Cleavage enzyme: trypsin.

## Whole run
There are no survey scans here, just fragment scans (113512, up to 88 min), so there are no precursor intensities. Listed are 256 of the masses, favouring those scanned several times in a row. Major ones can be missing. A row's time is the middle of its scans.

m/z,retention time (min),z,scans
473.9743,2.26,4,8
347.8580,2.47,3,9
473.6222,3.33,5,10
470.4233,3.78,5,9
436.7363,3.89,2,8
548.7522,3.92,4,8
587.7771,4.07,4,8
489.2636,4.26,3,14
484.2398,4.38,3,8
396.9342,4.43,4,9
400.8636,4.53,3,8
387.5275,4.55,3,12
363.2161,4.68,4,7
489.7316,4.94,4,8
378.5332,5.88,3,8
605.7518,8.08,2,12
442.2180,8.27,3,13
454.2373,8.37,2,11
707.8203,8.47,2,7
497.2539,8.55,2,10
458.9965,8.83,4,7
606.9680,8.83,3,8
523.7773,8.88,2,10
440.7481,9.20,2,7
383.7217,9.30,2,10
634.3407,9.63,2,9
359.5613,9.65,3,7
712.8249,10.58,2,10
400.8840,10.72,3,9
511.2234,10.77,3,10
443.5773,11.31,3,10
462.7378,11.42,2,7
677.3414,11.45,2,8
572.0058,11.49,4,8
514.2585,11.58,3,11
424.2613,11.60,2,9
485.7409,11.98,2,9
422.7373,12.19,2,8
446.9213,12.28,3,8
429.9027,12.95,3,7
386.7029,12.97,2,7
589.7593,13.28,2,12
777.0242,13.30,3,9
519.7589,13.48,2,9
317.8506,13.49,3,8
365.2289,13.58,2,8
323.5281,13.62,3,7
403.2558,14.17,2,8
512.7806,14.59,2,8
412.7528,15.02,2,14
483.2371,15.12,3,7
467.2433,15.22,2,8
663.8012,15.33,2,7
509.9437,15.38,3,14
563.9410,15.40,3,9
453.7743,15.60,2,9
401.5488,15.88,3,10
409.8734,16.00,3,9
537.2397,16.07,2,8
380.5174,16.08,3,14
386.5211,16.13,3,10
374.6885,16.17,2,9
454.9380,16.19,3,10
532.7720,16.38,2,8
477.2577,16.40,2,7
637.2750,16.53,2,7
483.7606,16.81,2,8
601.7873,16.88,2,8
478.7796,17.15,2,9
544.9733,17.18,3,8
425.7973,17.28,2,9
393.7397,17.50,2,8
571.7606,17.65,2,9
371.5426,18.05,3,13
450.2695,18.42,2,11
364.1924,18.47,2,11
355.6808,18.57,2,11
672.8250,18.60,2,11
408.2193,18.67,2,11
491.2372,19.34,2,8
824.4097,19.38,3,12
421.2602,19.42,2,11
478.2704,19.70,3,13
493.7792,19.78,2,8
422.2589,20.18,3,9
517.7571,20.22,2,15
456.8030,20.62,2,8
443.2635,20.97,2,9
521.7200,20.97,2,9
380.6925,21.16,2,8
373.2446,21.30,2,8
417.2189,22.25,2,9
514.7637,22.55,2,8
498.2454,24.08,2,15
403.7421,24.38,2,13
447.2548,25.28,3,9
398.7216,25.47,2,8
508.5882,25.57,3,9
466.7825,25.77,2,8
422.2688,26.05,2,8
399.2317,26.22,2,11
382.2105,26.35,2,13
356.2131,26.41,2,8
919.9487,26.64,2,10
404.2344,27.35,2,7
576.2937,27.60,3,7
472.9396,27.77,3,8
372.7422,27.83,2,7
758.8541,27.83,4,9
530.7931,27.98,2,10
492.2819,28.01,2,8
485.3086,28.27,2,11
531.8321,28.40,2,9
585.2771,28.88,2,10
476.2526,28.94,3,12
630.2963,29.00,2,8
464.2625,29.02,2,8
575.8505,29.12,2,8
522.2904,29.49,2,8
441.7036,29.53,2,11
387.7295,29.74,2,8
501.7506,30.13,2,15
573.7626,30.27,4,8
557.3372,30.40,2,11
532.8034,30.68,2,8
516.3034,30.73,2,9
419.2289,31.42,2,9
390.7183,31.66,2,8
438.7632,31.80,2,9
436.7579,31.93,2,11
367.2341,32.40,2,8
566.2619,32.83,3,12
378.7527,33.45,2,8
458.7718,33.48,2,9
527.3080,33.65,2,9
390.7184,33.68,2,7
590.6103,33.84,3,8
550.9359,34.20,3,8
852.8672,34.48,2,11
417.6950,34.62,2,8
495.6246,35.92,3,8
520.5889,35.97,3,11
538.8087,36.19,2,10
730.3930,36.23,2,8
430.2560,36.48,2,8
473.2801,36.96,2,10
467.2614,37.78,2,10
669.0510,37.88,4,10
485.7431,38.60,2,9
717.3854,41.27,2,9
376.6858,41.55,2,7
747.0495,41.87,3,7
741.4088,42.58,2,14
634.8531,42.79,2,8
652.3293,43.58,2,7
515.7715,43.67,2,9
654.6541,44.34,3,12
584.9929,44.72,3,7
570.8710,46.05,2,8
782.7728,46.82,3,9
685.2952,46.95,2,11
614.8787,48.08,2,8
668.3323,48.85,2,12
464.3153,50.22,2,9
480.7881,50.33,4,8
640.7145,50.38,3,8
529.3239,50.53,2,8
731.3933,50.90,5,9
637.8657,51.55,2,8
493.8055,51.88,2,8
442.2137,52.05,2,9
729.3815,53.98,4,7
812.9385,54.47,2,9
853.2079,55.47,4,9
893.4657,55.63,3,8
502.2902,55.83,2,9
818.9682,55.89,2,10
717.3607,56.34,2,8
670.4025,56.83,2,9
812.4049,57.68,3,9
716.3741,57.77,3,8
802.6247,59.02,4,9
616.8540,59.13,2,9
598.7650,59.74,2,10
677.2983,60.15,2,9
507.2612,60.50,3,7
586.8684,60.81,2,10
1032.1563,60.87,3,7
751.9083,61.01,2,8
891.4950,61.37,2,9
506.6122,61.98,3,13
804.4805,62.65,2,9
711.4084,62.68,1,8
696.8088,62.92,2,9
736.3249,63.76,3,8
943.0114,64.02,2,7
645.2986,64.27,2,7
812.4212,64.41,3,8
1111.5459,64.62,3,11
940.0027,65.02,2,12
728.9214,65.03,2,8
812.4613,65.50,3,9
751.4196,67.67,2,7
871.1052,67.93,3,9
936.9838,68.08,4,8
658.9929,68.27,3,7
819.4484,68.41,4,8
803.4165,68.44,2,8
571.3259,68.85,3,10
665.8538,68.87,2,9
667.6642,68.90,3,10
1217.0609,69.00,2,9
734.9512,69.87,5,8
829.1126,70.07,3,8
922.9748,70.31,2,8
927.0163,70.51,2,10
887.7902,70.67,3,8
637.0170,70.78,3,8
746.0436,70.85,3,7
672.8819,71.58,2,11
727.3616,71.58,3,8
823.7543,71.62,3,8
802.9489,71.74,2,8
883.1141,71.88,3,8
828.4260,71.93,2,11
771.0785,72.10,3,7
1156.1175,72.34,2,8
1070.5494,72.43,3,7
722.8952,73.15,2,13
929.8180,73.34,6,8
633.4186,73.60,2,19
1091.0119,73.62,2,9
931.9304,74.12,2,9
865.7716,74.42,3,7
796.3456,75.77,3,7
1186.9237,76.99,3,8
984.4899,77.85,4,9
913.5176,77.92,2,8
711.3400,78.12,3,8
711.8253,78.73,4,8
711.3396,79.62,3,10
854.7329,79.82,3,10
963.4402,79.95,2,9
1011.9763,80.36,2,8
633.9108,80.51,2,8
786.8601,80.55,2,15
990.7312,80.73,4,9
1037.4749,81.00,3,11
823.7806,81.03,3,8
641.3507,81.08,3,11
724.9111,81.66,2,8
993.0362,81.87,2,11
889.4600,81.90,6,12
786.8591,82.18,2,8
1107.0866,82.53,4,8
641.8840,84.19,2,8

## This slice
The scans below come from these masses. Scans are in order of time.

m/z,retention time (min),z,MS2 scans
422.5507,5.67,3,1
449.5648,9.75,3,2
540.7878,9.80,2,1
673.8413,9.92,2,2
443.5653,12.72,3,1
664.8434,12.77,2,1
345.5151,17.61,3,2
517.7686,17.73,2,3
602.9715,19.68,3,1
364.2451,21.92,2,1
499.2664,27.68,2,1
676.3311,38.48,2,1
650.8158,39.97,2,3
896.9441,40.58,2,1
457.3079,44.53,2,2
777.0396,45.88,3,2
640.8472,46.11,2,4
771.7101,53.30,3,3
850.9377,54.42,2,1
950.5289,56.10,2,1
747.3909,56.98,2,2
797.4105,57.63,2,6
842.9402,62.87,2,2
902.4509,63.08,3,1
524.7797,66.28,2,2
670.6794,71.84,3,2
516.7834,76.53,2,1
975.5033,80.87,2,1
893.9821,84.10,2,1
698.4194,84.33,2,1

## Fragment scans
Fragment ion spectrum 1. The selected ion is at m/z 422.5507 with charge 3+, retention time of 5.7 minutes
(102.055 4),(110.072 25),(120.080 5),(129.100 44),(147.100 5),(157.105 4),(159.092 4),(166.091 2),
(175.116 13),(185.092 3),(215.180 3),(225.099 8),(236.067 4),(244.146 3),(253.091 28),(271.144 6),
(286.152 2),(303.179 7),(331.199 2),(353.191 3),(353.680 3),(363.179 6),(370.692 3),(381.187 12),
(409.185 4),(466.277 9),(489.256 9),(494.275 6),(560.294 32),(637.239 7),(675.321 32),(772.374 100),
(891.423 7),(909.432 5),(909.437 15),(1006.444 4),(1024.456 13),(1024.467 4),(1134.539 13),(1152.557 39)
Rank 1: LKDHPDAWQR
Reliability: 99%
Fragment assignments: 303.18 -> y2 +QR | 489.26 -> y3 +W | 560.29 -> y4 +A | 675.32 -> y5 +D | 772.37 -> y6 +P | 909.43 -> y7 +H | 1024.46 -> y8 +D | 1152.56 -> y9 +K | 494.28 -> b4 | 353.68 -> b6^2+ +PD | 286.15 -> y2-NH3 | 891.42 -> y7-H2O | 1006.44 -> y8-H2O | 1134.54 -> y9-H2O | 466.28 -> a4 | 225.10 -> int DH-CO | 253.09 -> int DH | 381.19 -> int KDH | 110.07 -> immonium H | 159.09 -> immonium W

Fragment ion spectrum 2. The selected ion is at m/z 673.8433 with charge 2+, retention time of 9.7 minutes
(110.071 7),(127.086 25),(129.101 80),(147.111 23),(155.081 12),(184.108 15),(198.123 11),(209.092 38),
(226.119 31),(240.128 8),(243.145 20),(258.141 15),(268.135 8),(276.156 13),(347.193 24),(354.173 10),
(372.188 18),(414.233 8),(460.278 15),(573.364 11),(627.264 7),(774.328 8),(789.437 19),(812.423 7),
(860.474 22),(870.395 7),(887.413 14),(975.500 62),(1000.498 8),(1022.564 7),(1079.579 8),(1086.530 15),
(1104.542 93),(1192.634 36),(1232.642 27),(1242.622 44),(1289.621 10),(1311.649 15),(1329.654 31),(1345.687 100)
Rank 1: NKEDASELLAEK
Reliability: 99%
Fragment assignments: 147.11 -> y1 +K | 276.16 -> y2 +E | 347.19 -> y3 +A | 460.28 -> y4 +L | 573.36 -> y5 +L | 789.44 -> y7 +SE | 860.47 -> y8 +A | 975.50 -> y9 +D | 1104.54 -> y10 +E | 1232.64 -> y11 +K | 243.15 -> b2 +NK | 372.19 -> b3 +E | 774.33 -> b7 | 887.41 -> b8 +L | 1000.50 -> b9 +L | 129.10 -> y1-H2O | 1086.53 -> y10-H2O | 226.12 -> b2-NH3

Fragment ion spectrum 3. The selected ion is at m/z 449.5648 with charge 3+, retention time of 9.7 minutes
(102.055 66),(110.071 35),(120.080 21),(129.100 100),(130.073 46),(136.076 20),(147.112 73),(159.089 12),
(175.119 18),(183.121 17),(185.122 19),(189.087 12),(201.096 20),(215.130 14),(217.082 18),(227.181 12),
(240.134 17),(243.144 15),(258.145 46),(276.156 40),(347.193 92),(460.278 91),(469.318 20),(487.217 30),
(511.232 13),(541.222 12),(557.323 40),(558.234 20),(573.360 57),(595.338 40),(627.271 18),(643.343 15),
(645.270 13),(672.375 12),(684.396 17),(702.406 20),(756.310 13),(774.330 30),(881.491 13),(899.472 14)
The same neutral mass as scan 2, at another charge and at about the same time. Recurring here: scan 2's b2, b7, y1, y2, y3, y4 and y5.
Rank 1: NKEDASELLAEK
Reliability: 99%
Fragment assignments: 147.11 -> y1 +K | 276.16 -> y2 +E | 347.19 -> y3 +A | 460.28 -> y4 +L | 573.36 -> y5 +L | 702.41 -> y6 +E | 243.14 -> b2 +NK | 487.22 -> b4 +ED | 774.33 -> b7 +ASE | 258.15 -> y2-H2O | 684.40 -> y6-H2O | 541.22 -> b5-NH3 | 627.27 -> b6-H2O | 756.31 -> b7-H2O | 189.09 -> int SE-CO | 217.08 -> int SE | 102.06 -> immonium E

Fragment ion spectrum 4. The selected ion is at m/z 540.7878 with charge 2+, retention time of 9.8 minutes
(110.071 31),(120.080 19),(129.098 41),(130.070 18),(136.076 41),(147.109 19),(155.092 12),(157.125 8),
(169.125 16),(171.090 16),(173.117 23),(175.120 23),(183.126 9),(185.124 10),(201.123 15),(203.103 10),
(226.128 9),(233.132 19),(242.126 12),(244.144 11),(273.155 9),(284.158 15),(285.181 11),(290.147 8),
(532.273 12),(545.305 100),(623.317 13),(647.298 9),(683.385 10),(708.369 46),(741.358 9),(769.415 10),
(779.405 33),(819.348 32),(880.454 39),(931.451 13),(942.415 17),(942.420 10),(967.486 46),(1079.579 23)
Rank 1: ISTAYPSVSR
Reliability: 99%
Fragment assignments: 175.12 -> y1 +R | 545.31 -> y5 | 273.16 -> y5^2+ | 708.37 -> y6 +Y | 779.41 -> y7 +A | 880.45 -> y8 +T | 967.49 -> y9 +S | 201.12 -> b2 +IS | 244.14 -> y2-H2O | 284.16 -> b3-H2O | 532.27 -> precursor-NH3^2+ | 136.08 -> immonium Y

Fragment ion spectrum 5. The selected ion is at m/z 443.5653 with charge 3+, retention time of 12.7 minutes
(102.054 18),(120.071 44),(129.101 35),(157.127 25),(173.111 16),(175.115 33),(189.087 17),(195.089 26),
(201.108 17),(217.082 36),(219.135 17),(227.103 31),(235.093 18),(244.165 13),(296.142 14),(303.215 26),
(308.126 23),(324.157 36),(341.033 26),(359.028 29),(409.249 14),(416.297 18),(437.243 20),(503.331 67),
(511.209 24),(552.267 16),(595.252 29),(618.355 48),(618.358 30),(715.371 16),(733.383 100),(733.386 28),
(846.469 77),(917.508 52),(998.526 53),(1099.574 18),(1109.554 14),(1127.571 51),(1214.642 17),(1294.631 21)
Rank 1: NPEAALDDSLKR
Reliability: 99%
Fragment assignments: 303.22 -> y2 +KR | 416.30 -> y3 +L | 503.33 -> y4 +S | 618.36 -> y5 +D | 733.38 -> y6 +D | 846.47 -> y7 +L | 917.51 -> y8 +A | 1214.64 -> y11 +PEA | 715.37 -> y6-H2O | 1099.57 -> y10-H2O | 102.05 -> immonium E

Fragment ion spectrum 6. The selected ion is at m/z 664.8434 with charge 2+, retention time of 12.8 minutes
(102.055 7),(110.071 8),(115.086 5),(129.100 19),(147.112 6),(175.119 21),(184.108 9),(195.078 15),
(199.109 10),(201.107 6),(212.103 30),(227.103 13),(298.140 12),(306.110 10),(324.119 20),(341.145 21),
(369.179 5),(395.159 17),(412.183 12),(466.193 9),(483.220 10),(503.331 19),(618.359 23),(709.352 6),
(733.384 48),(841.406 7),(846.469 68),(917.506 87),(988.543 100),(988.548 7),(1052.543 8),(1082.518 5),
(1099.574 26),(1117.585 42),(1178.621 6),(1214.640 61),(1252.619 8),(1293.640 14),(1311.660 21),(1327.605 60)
The same neutral mass as scan 5, at another charge and at about the same time. Recurring here: that scan's y4, y5, y6, y7, y8 and y11.
Rank 1: NPEAALDDSLKR
Reliability: 99%
Fragment assignments: 175.12 -> y1 +R | 503.33 -> y4 +SLK | 618.36 -> y5 +D | 733.38 -> y6 +D | 846.47 -> y7 +L | 917.51 -> y8 +A | 988.54 -> y9 +A | 1117.59 -> y10 +E | 1214.64 -> y11 +P | 212.10 -> b2 +NP | 341.15 -> b3 +E | 412.18 -> b4 +A | 483.22 -> b5 +A | 1099.57 -> y10-H2O | 195.08 -> b2-NH3 | 324.12 -> b3-NH3 | 395.16 -> b4-NH3 | 466.19 -> b5-NH3 | 184.11 -> a2 | 199.11 -> int PE-CO | 227.10 -> int PE | 298.14 -> int PEA | 369.18 -> int PEAA | 102.06 -> immonium E

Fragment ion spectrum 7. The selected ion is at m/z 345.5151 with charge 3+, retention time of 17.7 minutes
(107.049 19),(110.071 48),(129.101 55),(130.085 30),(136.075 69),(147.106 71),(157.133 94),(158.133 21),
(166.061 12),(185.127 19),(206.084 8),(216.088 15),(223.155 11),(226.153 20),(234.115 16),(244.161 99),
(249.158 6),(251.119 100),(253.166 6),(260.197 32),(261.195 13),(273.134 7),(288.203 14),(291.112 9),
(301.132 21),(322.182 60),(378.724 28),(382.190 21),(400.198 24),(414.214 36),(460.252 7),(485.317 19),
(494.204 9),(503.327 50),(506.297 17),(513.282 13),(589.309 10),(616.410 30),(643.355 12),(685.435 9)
Rank 1: DYLHYVPK
Reliability: 99%
Fragment assignments: 506.30 -> y4 | 643.36 -> y5 +H | 322.18 -> y5^2+ | 378.72 -> y6^2+ +L | 460.25 -> y7^2+ +Y | 129.10 -> y1-H2O | 130.09 -> y1-NH3 | 226.15 -> y2-H2O | 400.20 -> int HYV | 414.21 -> int YLH | 513.28 -> int LHYV | 110.07 -> immonium H | 136.08 -> immonium Y

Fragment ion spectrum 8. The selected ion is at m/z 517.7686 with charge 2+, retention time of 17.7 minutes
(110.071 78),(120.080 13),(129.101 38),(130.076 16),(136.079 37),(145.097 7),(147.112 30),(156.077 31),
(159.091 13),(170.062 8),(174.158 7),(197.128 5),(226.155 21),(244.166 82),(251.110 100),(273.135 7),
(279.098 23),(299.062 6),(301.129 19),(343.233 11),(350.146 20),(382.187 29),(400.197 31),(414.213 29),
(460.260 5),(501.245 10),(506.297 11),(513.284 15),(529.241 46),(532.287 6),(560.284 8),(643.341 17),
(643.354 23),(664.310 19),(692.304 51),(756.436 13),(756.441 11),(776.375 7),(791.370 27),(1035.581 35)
The same neutral mass as scan 7, in a different charge state and at about the same time. Shared peaks include that scan's y4, y5 and y7^2+.
Rank 1: DYLHYVPK
Reliability: 99%
Fragment assignments: 147.11 -> y1 +K | 244.17 -> y2 +P | 343.23 -> y3 +V | 506.30 -> y4 +Y | 643.35 -> y5 +H | 756.44 -> y6 +L | 460.26 -> y7^2+ +Y | 279.10 -> b2 +DY | 529.24 -> b4 +LH | 692.30 -> b5 +Y | 791.37 -> b6 +V | 129.10 -> y1-H2O | 226.16 -> y2-H2O | 501.25 -> a4 | 664.31 -> a5 | 197.13 -> int VP | 273.14 -> int HY-CO | 301.13 -> int HY | 400.20 -> int HYV | 414.21 -> int YLH | 513.28 -> int LHYV | 110.07 -> immonium H | 136.08 -> immonium Y

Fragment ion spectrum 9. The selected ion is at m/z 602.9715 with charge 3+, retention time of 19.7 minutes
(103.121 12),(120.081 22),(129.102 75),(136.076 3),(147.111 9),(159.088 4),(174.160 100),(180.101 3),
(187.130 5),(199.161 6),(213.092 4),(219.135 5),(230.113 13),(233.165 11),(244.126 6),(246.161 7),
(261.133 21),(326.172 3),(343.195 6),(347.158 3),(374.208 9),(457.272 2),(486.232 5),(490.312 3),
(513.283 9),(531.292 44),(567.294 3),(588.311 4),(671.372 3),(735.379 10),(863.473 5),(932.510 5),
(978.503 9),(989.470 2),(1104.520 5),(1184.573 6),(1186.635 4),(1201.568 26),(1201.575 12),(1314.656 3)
Rank 1: FLETLPGDNEEVKGEK via the M+2 peak
Reliability: 80%
Other contenders: another sequence or form, probability 20%
Fragment assignments: 147.11 -> y1 +K | 1104.52 -> y10 | 1201.57 -> y11 +P | 1314.66 -> y12 +L | 129.10 -> y1-H2O | 671.37 -> y6-H2O | 233.17 -> a2 | 120.08 -> immonium F

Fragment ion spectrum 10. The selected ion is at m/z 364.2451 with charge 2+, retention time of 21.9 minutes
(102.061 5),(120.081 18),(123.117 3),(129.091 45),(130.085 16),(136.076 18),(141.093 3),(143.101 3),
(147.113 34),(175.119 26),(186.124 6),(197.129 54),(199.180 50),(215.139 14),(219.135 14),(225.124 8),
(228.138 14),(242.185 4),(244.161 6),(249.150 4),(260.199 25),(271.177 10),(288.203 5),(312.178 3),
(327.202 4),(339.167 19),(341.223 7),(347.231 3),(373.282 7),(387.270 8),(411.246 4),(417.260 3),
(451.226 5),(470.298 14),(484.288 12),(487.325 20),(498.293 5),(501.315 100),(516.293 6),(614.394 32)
Rank 1: ILGGVIR
Reliability: 25%
Other contenders: LLGGVLR, probability 25%; LLGGVIR, probability 25%; another sequence or form, probability 25%
Fragment assignments, taking the likeliest candidate: 175.12 -> y1 +R | 288.20 -> y2 +I | 387.27 -> y3 +V | 501.32 -> y5 +GG | 614.39 -> y6 +L | 341.22 -> b4 | 271.18 -> y2-NH3 | 484.29 -> y5-NH3 | 199.18 -> a2 | 327.20 -> int LGGV

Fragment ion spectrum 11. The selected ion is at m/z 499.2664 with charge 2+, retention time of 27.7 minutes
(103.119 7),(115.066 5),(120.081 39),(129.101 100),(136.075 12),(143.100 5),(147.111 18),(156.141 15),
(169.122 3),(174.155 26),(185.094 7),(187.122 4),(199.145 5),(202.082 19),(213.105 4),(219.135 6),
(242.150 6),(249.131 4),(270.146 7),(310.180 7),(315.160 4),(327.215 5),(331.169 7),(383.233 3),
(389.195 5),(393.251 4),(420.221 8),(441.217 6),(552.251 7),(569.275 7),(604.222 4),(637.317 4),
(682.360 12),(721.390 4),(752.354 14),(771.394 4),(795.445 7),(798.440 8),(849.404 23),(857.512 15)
Rank 1: SNLLQMYK via the M+1 peak
Reliability: 99%
Fragment assignments: 147.11 -> y1 +K | 310.18 -> y2 +Y | 441.22 -> y3 +M | 569.28 -> y4 +Q | 682.36 -> y5 +L | 795.45 -> y6 +L | 202.08 -> b2 +SN | 129.10 -> y1-H2O | 552.25 -> y4-NH3 | 136.08 -> immonium Y

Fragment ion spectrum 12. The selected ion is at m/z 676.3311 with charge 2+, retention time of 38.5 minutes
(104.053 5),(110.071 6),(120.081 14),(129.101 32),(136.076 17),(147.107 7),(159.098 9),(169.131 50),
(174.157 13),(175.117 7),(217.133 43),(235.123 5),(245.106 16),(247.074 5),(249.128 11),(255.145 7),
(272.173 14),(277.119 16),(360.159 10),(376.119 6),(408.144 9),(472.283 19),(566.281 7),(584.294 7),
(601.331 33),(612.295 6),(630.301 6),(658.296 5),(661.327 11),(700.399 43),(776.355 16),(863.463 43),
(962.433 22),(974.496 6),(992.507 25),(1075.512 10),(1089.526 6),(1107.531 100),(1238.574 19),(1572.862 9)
Rank 1: LMDEYVESLPR
Reliability: 99%
Fragment assignments: 175.12 -> y1 +R | 272.17 -> y2 +P | 472.28 -> y4 +SL | 601.33 -> y5 +E | 700.40 -> y6 +V | 863.46 -> y7 +Y | 992.51 -> y8 +E | 1107.53 -> y9 +D | 1238.57 -> y10 +M | 360.16 -> b3 +LMD | 255.15 -> y2-NH3 | 974.50 -> y8-H2O | 1089.53 -> y9-H2O | 247.07 -> int MD | 376.12 -> int MDE | 104.05 -> immonium M | 136.08 -> immonium Y

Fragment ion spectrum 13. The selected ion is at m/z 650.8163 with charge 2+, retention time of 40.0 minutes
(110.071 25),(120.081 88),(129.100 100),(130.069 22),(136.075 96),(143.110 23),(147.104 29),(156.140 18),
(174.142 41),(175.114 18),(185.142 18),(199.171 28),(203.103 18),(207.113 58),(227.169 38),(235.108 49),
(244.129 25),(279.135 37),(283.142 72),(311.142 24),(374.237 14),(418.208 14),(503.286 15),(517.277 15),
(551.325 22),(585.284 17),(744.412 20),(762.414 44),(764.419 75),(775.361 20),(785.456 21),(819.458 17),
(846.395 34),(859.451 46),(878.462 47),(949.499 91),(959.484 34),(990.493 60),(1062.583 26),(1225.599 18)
Rank 1: YFMDQIEAGVK
Reliability: 99%
Fragment assignments: 374.24 -> y4 | 503.29 -> y5 +E | 744.41 -> y7 +QI | 859.45 -> y8 +D | 990.49 -> y9 +M | 311.14 -> b2 +YF | 283.14 -> a2 | 120.08 -> immonium F | 136.08 -> immonium Y

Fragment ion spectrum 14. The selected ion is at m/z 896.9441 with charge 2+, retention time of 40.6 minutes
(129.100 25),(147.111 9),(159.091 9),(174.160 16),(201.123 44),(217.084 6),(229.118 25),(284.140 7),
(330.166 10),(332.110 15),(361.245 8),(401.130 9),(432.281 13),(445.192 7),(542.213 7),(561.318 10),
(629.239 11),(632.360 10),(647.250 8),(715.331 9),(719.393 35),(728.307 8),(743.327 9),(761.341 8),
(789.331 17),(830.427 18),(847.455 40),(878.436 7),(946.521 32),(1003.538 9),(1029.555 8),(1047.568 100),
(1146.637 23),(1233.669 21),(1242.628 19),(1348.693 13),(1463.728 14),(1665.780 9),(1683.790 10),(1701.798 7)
Rank 1: DLTDDSVTVQSAEATLK
Reliability: 99%
Fragment assignments: 147.11 -> y1 +K | 361.25 -> y3 +TL | 432.28 -> y4 +A | 632.36 -> y6 +AE | 719.39 -> y7 +S | 847.46 -> y8 +Q | 946.52 -> y9 +V | 1047.57 -> y10 +T | 1146.64 -> y11 +V | 1233.67 -> y12 +S | 1348.69 -> y13 +D | 1463.73 -> y14 +D | 229.12 -> b2 +DL | 330.17 -> b3 +T | 445.19 -> b4 +D | 647.25 -> b6 +DS | 830.43 -> y8-NH3 | 1029.56 -> y10-H2O | 542.21 -> b5-H2O | 629.24 -> b6-H2O | 728.31 -> b7-H2O | 201.12 -> a2 | 217.08 -> int TD | 332.11 -> int TDD

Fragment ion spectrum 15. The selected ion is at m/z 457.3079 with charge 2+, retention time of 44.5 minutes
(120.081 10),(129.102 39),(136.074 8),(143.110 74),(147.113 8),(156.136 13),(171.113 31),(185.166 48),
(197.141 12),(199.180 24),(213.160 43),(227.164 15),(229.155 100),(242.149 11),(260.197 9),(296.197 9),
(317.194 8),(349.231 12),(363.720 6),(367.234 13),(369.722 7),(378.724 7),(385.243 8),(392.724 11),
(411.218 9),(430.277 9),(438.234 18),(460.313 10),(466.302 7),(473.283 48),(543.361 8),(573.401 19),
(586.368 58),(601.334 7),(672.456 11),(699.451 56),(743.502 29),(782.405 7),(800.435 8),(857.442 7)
Rank 1: GLAVITVLK
Reliability: 99%
Fragment assignments: 147.11 -> y1 +K | 260.20 -> y2 +L | 460.31 -> y4 +TV | 573.40 -> y5 +I | 672.46 -> y6 +V | 743.50 -> y7 +A | 171.11 -> b2 +GL | 242.15 -> b3 +A | 129.10 -> y1-H2O

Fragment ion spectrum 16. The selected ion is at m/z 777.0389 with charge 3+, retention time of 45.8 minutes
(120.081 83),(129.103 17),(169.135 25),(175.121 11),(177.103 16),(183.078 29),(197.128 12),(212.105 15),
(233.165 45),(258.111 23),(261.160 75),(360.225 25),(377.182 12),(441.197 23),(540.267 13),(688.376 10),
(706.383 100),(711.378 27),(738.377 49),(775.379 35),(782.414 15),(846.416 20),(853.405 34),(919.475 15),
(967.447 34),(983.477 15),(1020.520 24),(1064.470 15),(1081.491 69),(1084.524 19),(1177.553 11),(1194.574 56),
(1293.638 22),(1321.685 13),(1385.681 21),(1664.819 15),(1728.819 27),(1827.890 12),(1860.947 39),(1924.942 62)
Rank 1: EAGFPVEDVSTITHAPEM[+15.9949]LGGR
Reliability: 90%
Fragment assignments: 175.12 -> y1 +R | 775.38 -> y7 | 846.42 -> y8 +A | 983.48 -> y9 +H | 1084.52 -> y10 +T | 1385.68 -> y13 +STI | 1728.82 -> y16 +EDV | 1827.89 -> y17 +V | 1924.94 -> y18 +P | 258.11 -> b3 +EAG | 711.38 -> y7-CH4SO | 782.41 -> y8-CH4SO | 919.48 -> y9-CH4SO | 1020.52 -> y10-CH4SO | 1321.69 -> y13-CH4SO | 1664.82 -> y16-CH4SO | 1860.95 -> y18-CH4SO | 183.08 -> b2-H2O | 441.20 -> int PVED | 540.27 -> int PVEDV | 120.08 -> immonium F

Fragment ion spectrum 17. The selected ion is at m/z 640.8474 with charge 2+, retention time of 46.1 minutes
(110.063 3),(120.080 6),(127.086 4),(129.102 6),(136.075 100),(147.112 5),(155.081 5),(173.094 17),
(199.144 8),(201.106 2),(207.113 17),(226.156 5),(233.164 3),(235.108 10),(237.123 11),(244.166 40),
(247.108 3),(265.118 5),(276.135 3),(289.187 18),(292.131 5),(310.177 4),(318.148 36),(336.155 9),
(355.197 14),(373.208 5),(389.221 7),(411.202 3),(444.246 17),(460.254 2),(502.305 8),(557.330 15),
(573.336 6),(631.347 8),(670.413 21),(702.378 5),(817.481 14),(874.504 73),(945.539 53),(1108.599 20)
Rank 1: ATYAGFLLAEPK
Reliability: 99%
Fragment assignments: 147.11 -> y1 +K | 244.17 -> y2 +P | 373.21 -> y3 +E | 444.25 -> y4 +A | 557.33 -> y5 +L | 670.41 -> y6 +L | 817.48 -> y7 +F | 874.50 -> y8 +G | 945.54 -> y9 +A | 1108.60 -> y10 +Y | 173.09 -> b2 +AT | 336.16 -> b3 +Y | 129.10 -> y1-H2O | 226.16 -> y2-H2O | 355.20 -> y3-H2O | 155.08 -> b2-H2O | 318.15 -> b3-H2O | 207.11 -> int YA-CO | 235.11 -> int YA | 237.12 -> int TY-CO | 247.11 -> int TY-H2O | 265.12 -> int TY | 276.14 -> int AGF | 292.13 -> int YAG | 389.22 -> int AGFL | 120.08 -> immonium F | 136.08 -> immonium Y

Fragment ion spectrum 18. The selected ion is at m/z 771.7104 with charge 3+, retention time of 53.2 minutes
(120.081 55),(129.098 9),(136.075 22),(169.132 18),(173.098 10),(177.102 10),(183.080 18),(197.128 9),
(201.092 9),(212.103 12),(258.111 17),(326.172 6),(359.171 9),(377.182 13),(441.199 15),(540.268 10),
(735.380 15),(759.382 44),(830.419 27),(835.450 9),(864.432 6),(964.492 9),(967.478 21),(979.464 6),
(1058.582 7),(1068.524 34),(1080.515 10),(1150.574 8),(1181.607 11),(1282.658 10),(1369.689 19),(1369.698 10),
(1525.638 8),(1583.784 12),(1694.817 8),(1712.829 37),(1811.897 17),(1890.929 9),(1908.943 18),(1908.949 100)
Relative to scan 16, this peptide measures about 15.99 Da lighter. Recurring here: scan 16's b3. Shifted by that mass: scan 16's y7 to 759.38, y8 to 830.42, y9 to 967.48, y10 to 1068.52, y13 to 1369.69.
Rank 1: EAGFPVEDVSTITHAPEMLGGR
Reliability: 99%
Fragment assignments: 759.38 -> y7 | 830.42 -> y8 +A | 967.48 -> y9 +H | 1068.52 -> y10 +T | 1181.61 -> y11 +I | 1282.66 -> y12 +T | 1369.69 -> y13 +S | 1583.78 -> y15 +DV | 1712.83 -> y16 +E | 1811.90 -> y17 +V | 1908.95 -> y18 +P | 258.11 -> b3 +EAG | 1694.82 -> y16-H2O | 1890.93 -> y18-H2O | 169.13 -> int PV-CO | 197.13 -> int PV | 326.17 -> int PVE | 441.20 -> int PVED | 540.27 -> int PVEDV | 120.08 -> immonium F

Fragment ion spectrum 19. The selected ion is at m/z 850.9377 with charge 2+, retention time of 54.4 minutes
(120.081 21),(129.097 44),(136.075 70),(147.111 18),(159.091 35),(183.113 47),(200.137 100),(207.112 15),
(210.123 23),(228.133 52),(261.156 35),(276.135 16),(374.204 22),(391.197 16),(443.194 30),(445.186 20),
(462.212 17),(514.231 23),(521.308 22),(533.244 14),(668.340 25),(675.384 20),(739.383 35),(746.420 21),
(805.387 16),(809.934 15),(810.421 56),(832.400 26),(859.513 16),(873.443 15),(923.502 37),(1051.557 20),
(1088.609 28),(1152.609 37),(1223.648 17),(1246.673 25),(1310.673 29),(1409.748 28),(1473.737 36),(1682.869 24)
Rank 1: QVYSATQLAAM[+15.9949]FINK
Reliability: 99%
Fragment assignments: 147.11 -> y1 +K | 261.16 -> y2 +N | 521.31 -> y4 +FI | 668.34 -> y5 +M[+15.9949] | 739.38 -> y6 +A | 810.42 -> y7 +A | 923.50 -> y8 +L | 1051.56 -> y9 +Q | 1152.61 -> y10 +T | 1223.65 -> y11 +A | 1310.67 -> y12 +S | 1473.74 -> y13 +Y | 228.13 -> b2 +QV | 391.20 -> b3 +Y | 675.38 -> y6-CH4SO | 746.42 -> y7-CH4SO | 1088.61 -> y10-CH4SO | 1246.67 -> y12-CH4SO | 1409.75 -> y13-CH4SO | 210.12 -> b2-H2O | 873.44 -> b8-H2O | 200.14 -> a2 | 120.08 -> immonium F | 136.08 -> immonium Y

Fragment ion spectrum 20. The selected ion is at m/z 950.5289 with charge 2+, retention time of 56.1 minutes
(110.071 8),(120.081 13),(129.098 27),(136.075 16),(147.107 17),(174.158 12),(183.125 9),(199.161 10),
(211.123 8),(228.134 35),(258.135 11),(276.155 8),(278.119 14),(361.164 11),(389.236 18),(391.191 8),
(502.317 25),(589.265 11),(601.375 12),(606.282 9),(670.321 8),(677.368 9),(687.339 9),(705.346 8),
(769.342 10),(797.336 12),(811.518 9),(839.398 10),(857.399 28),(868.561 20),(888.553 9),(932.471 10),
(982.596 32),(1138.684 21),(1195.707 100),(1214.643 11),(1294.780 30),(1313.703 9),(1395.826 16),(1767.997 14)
Rank 1: LNYNTVGGVNGPLVILEK
Reliability: 99%
Fragment assignments: 276.16 -> y2 +EK | 389.24 -> y3 +L | 502.32 -> y4 +I | 811.52 -> y7 +PLV | 868.56 -> y8 +G | 982.60 -> y9 +N | 1138.68 -> y11 +GV | 1195.71 -> y12 +G | 1294.78 -> y13 +V | 1395.83 -> y14 +T | 228.13 -> b2 +LN | 391.19 -> b3 +Y | 606.28 -> b5 +NT | 705.35 -> b6 +V | 589.27 -> b5-NH3 | 687.34 -> b6-H2O | 136.08 -> immonium Y

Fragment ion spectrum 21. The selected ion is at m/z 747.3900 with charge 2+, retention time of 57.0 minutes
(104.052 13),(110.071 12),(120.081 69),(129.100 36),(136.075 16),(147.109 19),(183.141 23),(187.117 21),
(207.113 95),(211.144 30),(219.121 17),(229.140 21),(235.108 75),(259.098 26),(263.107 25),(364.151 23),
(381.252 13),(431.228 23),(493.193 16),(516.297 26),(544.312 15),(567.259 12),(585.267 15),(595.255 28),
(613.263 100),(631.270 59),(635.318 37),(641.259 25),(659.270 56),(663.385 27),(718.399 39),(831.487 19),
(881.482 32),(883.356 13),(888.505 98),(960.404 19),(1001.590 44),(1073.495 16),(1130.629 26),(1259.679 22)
Rank 1: SFEELGLSEELLK
Reliability: 99%
Fragment assignments: 718.40 -> y6 | 831.49 -> y7 +L | 888.51 -> y8 +G | 1001.59 -> y9 +L | 1130.63 -> y10 +E | 1259.68 -> y11 +E | 235.11 -> b2 +SF | 364.15 -> b3 +E | 493.19 -> b4 +E | 207.11 -> a2 | 120.08 -> immonium F

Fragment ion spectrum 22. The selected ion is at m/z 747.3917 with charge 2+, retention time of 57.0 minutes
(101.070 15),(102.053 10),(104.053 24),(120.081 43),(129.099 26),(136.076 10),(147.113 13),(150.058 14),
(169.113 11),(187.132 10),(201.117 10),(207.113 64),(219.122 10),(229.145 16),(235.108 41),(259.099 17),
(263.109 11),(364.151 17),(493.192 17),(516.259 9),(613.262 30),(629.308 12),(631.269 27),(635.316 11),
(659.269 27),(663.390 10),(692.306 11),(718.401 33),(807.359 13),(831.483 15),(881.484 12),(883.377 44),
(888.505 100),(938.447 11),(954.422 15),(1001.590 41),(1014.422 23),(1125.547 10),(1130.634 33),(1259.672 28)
The same precursor as scan 21 and at about the same time. Shared peaks include scan 21's b3, b4, y6, y7, y8, y9, y10 and y11.
Rank 1: SFEELGLSEELLK
Reliability: 99%
Fragment assignments: 147.11 -> y1 +K | 718.40 -> y6 | 831.48 -> y7 +L | 888.51 -> y8 +G | 1001.59 -> y9 +L | 1130.63 -> y10 +E | 1259.67 -> y11 +E | 235.11 -> b2 +SF | 364.15 -> b3 +E | 493.19 -> b4 +E | 207.11 -> a2 | 120.08 -> immonium F

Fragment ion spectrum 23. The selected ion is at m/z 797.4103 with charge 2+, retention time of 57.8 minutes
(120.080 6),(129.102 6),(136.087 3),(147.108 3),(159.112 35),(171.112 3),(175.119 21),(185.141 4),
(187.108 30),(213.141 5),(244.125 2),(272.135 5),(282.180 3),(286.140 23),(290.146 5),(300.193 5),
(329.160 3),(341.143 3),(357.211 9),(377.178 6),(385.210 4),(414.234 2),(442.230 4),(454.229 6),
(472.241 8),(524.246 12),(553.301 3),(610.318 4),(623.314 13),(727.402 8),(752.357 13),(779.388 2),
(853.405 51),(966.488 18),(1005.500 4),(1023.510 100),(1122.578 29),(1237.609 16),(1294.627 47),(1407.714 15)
Rank 1: SVLGDVGITEVFSDR
Reliability: 99%
Fragment assignments: 175.12 -> y1 +R | 290.15 -> y2 +D | 377.18 -> y3 +S | 524.25 -> y4 +F | 623.31 -> y5 +V | 752.36 -> y6 +E | 853.41 -> y7 +T | 966.49 -> y8 +I | 1023.51 -> y9 +G | 1122.58 -> y10 +V | 1237.61 -> y11 +D | 1294.63 -> y12 +G | 1407.71 -> y13 +L | 187.11 -> b2 +SV | 300.19 -> b3 +L | 357.21 -> b4 +G | 472.24 -> b5 +D | 272.14 -> y2-H2O | 1005.50 -> y9-H2O | 282.18 -> b3-H2O | 454.23 -> b5-H2O | 553.30 -> b6-H2O | 610.32 -> b7-H2O | 159.11 -> a2 | 171.11 -> int LG | 286.14 -> int LGD | 385.21 -> int VLGD | 120.08 -> immonium F

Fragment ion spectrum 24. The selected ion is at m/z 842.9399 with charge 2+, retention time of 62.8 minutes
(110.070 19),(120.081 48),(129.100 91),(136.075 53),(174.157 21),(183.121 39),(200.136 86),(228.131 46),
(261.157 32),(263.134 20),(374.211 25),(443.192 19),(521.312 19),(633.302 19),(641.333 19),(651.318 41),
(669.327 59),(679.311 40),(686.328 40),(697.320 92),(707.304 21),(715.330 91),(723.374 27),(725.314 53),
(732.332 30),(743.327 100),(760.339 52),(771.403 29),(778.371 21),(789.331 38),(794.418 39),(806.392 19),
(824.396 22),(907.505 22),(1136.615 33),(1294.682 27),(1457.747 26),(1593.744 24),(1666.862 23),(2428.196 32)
Compared with scan 19, the neutral mass is about 16.00 Da lighter. Shared peaks include scan 19's b2, y2 and y4. Shifted by that mass: scan 19's y6 to 723.37, y7 to 794.42, y8 to 907.51, y10 to 1136.62, y12 to 1294.68.
Rank 1: QVYSATQLAAMFINK
Reliability: 98%
Fragment assignments: 261.16 -> y2 +NK | 521.31 -> y4 +FI | 723.37 -> y6 +AM | 794.42 -> y7 +A | 907.51 -> y8 +L | 1136.62 -> y10 +TQ | 1294.68 -> y12 +SA | 1457.75 -> y13 +Y | 228.13 -> b2 +QV | 778.37 -> b7 | 129.10 -> y1-H2O | 200.14 -> a2 | 120.08 -> immonium F | 136.08 -> immonium Y

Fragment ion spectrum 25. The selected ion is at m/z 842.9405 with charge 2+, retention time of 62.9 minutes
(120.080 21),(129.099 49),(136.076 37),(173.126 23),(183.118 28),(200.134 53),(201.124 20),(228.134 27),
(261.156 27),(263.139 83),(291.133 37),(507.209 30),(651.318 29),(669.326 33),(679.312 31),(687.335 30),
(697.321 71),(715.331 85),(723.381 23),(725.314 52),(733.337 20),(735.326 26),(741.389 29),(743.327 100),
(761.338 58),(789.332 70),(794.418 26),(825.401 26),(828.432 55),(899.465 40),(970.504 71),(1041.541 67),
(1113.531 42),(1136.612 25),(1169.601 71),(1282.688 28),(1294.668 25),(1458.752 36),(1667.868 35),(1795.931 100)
The same precursor as scan 24 and at about the same time. Recurring here: scan 24's b2, y2, y6, y7, y10 and y12.
Rank 1: QVYSATQLAAMFINK
Reliability: 90%
Fragment assignments: 261.16 -> y2 +NK | 723.38 -> y6 | 794.42 -> y7 +A | 1136.61 -> y10 +TQL | 1294.67 -> y12 +SA | 228.13 -> b2 +QV | 761.34 -> b7-NH3 | 120.08 -> immonium F | 136.08 -> immonium Y

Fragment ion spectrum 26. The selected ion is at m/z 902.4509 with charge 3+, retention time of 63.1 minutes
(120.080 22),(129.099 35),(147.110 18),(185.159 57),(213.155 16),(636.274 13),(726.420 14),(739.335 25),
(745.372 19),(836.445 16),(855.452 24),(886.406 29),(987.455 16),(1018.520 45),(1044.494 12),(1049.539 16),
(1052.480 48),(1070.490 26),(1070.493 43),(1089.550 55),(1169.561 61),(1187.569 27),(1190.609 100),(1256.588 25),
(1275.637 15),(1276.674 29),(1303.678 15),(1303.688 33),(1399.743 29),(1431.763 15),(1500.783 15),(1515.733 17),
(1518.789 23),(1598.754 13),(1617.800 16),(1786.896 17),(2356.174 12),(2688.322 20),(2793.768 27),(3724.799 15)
Rank 1: AAAHSSDVFTTVSQITAYESEHLLK
Reliability: 99%
Fragment assignments: 147.11 -> y1 +K | 726.42 -> y6 | 855.45 -> y7 +E | 1018.52 -> y8 +Y | 1089.55 -> y9 +A | 1190.61 -> y10 +T | 1303.69 -> y11 +I | 1431.76 -> y12 +Q | 1518.79 -> y13 +S | 739.34 -> b8 | 886.41 -> b9 +F | 987.46 -> b10 +T | 1187.57 -> b12 +TV | 1515.73 -> b15 +SQI | 1500.78 -> y13-H2O | 1070.49 -> b11-H2O | 1169.56 -> b12-H2O | 1256.59 -> b13-H2O | 1598.75 -> b16-H2O | 120.08 -> immonium F

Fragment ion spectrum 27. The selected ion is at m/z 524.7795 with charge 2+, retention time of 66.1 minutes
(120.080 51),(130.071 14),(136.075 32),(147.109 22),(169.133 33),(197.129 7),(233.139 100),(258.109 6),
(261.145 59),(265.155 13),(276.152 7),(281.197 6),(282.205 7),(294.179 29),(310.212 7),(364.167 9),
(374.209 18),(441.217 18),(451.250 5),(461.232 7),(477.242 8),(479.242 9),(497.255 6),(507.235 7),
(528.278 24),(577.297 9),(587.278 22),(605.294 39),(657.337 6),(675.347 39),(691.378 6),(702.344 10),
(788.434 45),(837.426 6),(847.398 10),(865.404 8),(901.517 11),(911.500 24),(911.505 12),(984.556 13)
Rank 1: M[+15.9949]LLFSFFK
Reliability: 99%
Fragment assignments: 294.18 -> y2 +FK | 528.28 -> y4 +SF | 675.35 -> y5 +F | 788.43 -> y6 +L | 901.52 -> y7 +L | 374.21 -> b3 +M[+15.9949]LL | 657.34 -> y5-H2O | 197.13 -> b2-CH4SO | 310.21 -> b3-CH4SO | 691.38 -> b6-CH4SO | 120.08 -> immonium F

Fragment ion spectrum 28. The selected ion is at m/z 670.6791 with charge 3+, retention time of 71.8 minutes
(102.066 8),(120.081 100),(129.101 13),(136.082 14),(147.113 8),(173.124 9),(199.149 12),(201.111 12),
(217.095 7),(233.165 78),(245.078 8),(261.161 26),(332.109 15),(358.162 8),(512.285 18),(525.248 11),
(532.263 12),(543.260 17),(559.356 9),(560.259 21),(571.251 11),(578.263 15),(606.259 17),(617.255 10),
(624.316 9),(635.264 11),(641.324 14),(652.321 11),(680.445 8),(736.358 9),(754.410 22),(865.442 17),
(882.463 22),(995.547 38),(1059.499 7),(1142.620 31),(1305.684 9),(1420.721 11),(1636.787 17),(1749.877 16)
Rank 1: FILSEDYFLQLEHDLK
Reliability: 99%
Fragment assignments: 147.11 -> y1 +K | 512.29 -> y4 +HDL | 641.32 -> y5 +E | 754.41 -> y6 +L | 882.46 -> y7 +Q | 995.55 -> y8 +L | 1142.62 -> y9 +F | 1305.68 -> y10 +Y | 1420.72 -> y11 +D | 1636.79 -> y13 +SE | 1749.88 -> y14 +L | 261.16 -> b2 +FI | 129.10 -> y1-H2O | 865.44 -> y7-NH3 | 233.17 -> a2 | 245.08 -> int ED | 332.11 -> int SED | 120.08 -> immonium F

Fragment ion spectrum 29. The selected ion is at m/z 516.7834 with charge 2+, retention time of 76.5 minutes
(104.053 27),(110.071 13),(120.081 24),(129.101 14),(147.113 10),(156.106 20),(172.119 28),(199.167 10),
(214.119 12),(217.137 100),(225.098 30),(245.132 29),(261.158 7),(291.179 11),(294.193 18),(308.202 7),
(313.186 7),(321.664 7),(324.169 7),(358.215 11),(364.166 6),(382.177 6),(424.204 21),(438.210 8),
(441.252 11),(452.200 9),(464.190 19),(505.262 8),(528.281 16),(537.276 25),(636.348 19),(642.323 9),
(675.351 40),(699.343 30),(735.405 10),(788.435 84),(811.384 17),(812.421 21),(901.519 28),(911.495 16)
Compared with scan 27, this peptide measures about 15.99 Da lighter. Shared peaks include scan 27's y4, y5, y6 and y7. Shifted by that mass: that scan's b3 to 358.22.
Rank 1: MLLFSFFK
Reliability: 99%
Fragment assignments: 147.11 -> y1 +K | 441.25 -> y3 +FF | 528.28 -> y4 +S | 675.35 -> y5 +F | 788.44 -> y6 +L | 901.52 -> y7 +L | 245.13 -> b2 +ML | 358.22 -> b3 +L | 129.10 -> y1-H2O | 217.14 -> a2 | 261.16 -> int LF | 364.17 -> int FSF-H2O | 382.18 -> int FSF | 104.05 -> immonium M | 120.08 -> immonium F
Likely also present: SHVNVVVIGHVDSGK (3+, m/z 516.28): 225.10 -> b2 | 324.17 -> b3 | 438.21 -> b4 | 505.26 -> y5 | 537.28 -> b5 | 636.35 -> b6 | 642.32 -> y6 | 699.34 -> y7 | 812.42 -> y8 | 911.50 -> y9

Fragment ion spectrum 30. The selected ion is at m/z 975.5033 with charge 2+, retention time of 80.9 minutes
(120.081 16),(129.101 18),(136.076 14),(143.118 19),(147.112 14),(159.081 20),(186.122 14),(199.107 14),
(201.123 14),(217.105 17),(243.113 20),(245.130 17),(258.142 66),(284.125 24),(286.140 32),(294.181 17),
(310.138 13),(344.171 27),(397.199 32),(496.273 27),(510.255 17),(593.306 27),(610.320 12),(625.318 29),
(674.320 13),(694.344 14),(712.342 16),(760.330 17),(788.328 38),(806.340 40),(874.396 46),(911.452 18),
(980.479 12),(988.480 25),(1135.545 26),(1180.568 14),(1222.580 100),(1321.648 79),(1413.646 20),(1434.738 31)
Rank 1: KEQQLEDAAKEAEAFLK via the M+2 peak
Reliability: 45%
Other contenders: another sequence or form, probability 55%
Fragment assignments: 147.11 -> y1 +K | 1321.65 -> y12 | 1434.74 -> y13 +L | 258.14 -> b2 +KE | 129.10 -> y1-H2O | 610.32 -> b5-NH3 | 120.08 -> immonium F

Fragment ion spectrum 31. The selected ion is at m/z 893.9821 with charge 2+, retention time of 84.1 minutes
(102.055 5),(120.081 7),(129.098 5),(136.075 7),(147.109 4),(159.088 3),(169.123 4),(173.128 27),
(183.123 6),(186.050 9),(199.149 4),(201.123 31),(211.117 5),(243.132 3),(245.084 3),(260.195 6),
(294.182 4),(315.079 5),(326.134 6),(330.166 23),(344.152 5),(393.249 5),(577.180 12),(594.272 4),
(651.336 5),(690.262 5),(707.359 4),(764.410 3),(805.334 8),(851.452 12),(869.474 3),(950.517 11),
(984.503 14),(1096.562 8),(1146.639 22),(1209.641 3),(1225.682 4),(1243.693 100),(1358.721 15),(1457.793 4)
Rank 1: SLEVDPPVVSLFEDLK
Reliability: 99%
Fragment assignments: 260.20 -> y2 +LK | 651.34 -> y5 +FED | 764.41 -> y6 +L | 851.45 -> y7 +S | 950.52 -> y8 +V | 1146.64 -> y10 +PV | 1243.69 -> y11 +P | 1358.72 -> y12 +D | 1457.79 -> y13 +V | 201.12 -> b2 +SL | 330.17 -> b3 +E | 1225.68 -> y11-H2O | 173.13 -> a2 | 243.13 -> int LE | 294.18 -> int PPV | 393.25 -> int PPVV | 102.06 -> immonium E | 120.08 -> immonium F

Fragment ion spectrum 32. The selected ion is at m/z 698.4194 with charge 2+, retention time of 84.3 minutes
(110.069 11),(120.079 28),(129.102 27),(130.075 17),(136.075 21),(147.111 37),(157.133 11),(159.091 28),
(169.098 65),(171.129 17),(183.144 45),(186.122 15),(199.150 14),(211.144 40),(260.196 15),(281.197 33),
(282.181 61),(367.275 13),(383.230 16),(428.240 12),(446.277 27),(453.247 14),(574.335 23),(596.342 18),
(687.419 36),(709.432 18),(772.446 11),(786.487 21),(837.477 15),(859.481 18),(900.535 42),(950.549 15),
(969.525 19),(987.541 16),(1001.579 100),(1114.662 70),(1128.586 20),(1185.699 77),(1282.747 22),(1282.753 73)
Rank 1: LPALTNVLQWLK
Reliability: 99%
Fragment assignments: 147.11 -> y1 +K | 260.20 -> y2 +L | 446.28 -> y3 +W | 574.34 -> y4 +Q | 687.42 -> y5 +L | 786.49 -> y6 +V | 900.54 -> y7 +N | 1001.58 -> y8 +T | 1114.66 -> y9 +L | 1185.70 -> y10 +A | 1282.75 -> y11 +P | 211.14 -> b2 +LP | 282.18 -> b3 +A | 129.10 -> y1-H2O | 169.10 -> int PA | 383.23 -> int PALT | 596.34 -> int PALTNV | 159.09 -> immonium W

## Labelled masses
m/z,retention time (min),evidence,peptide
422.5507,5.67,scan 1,LKDHPDAWQR
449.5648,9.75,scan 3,NKEDASELLAEK
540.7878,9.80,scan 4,ISTAYPSVSR
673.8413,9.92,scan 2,NKEDASELLAEK
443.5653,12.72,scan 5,NPEAALDDSLKR
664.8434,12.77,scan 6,NPEAALDDSLKR
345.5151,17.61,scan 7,DYLHYVPK
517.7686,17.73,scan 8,DYLHYVPK
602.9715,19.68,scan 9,FLETLPGDNEEVKGEK via the M+2 peak (uncertain)
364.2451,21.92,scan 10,ILGGVIR (I or L uncertain)
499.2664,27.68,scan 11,SNLLQMYK via the M+1 peak
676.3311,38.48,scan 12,LMDEYVESLPR
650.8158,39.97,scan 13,YFMDQIEAGVK
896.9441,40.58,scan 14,DLTDDSVTVQSAEATLK
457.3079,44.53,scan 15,GLAVITVLK
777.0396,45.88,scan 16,EAGFPVEDVSTITHAPEM[+15.9949]LGGR
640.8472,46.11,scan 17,ATYAGFLLAEPK
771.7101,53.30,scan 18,EAGFPVEDVSTITHAPEMLGGR
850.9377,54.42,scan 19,QVYSATQLAAM[+15.9949]FINK
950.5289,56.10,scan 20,LNYNTVGGVNGPLVILEK
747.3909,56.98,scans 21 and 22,SFEELGLSEELLK
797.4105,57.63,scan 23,SVLGDVGITEVFSDR
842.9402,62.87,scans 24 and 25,QVYSATQLAAMFINK
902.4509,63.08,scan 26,AAAHSSDVFTTVSQITAYESEHLLK
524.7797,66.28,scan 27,M[+15.9949]LLFSFFK
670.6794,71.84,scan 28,FILSEDYFLQLEHDLK
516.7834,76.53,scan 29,MLLFSFFK
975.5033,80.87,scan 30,KEQQLEDAAKEAEAFLK via the M+2 peak (only a guess)
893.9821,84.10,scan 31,SLEVDPPVVSLFEDLK
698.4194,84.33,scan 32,LPALTNVLQWLK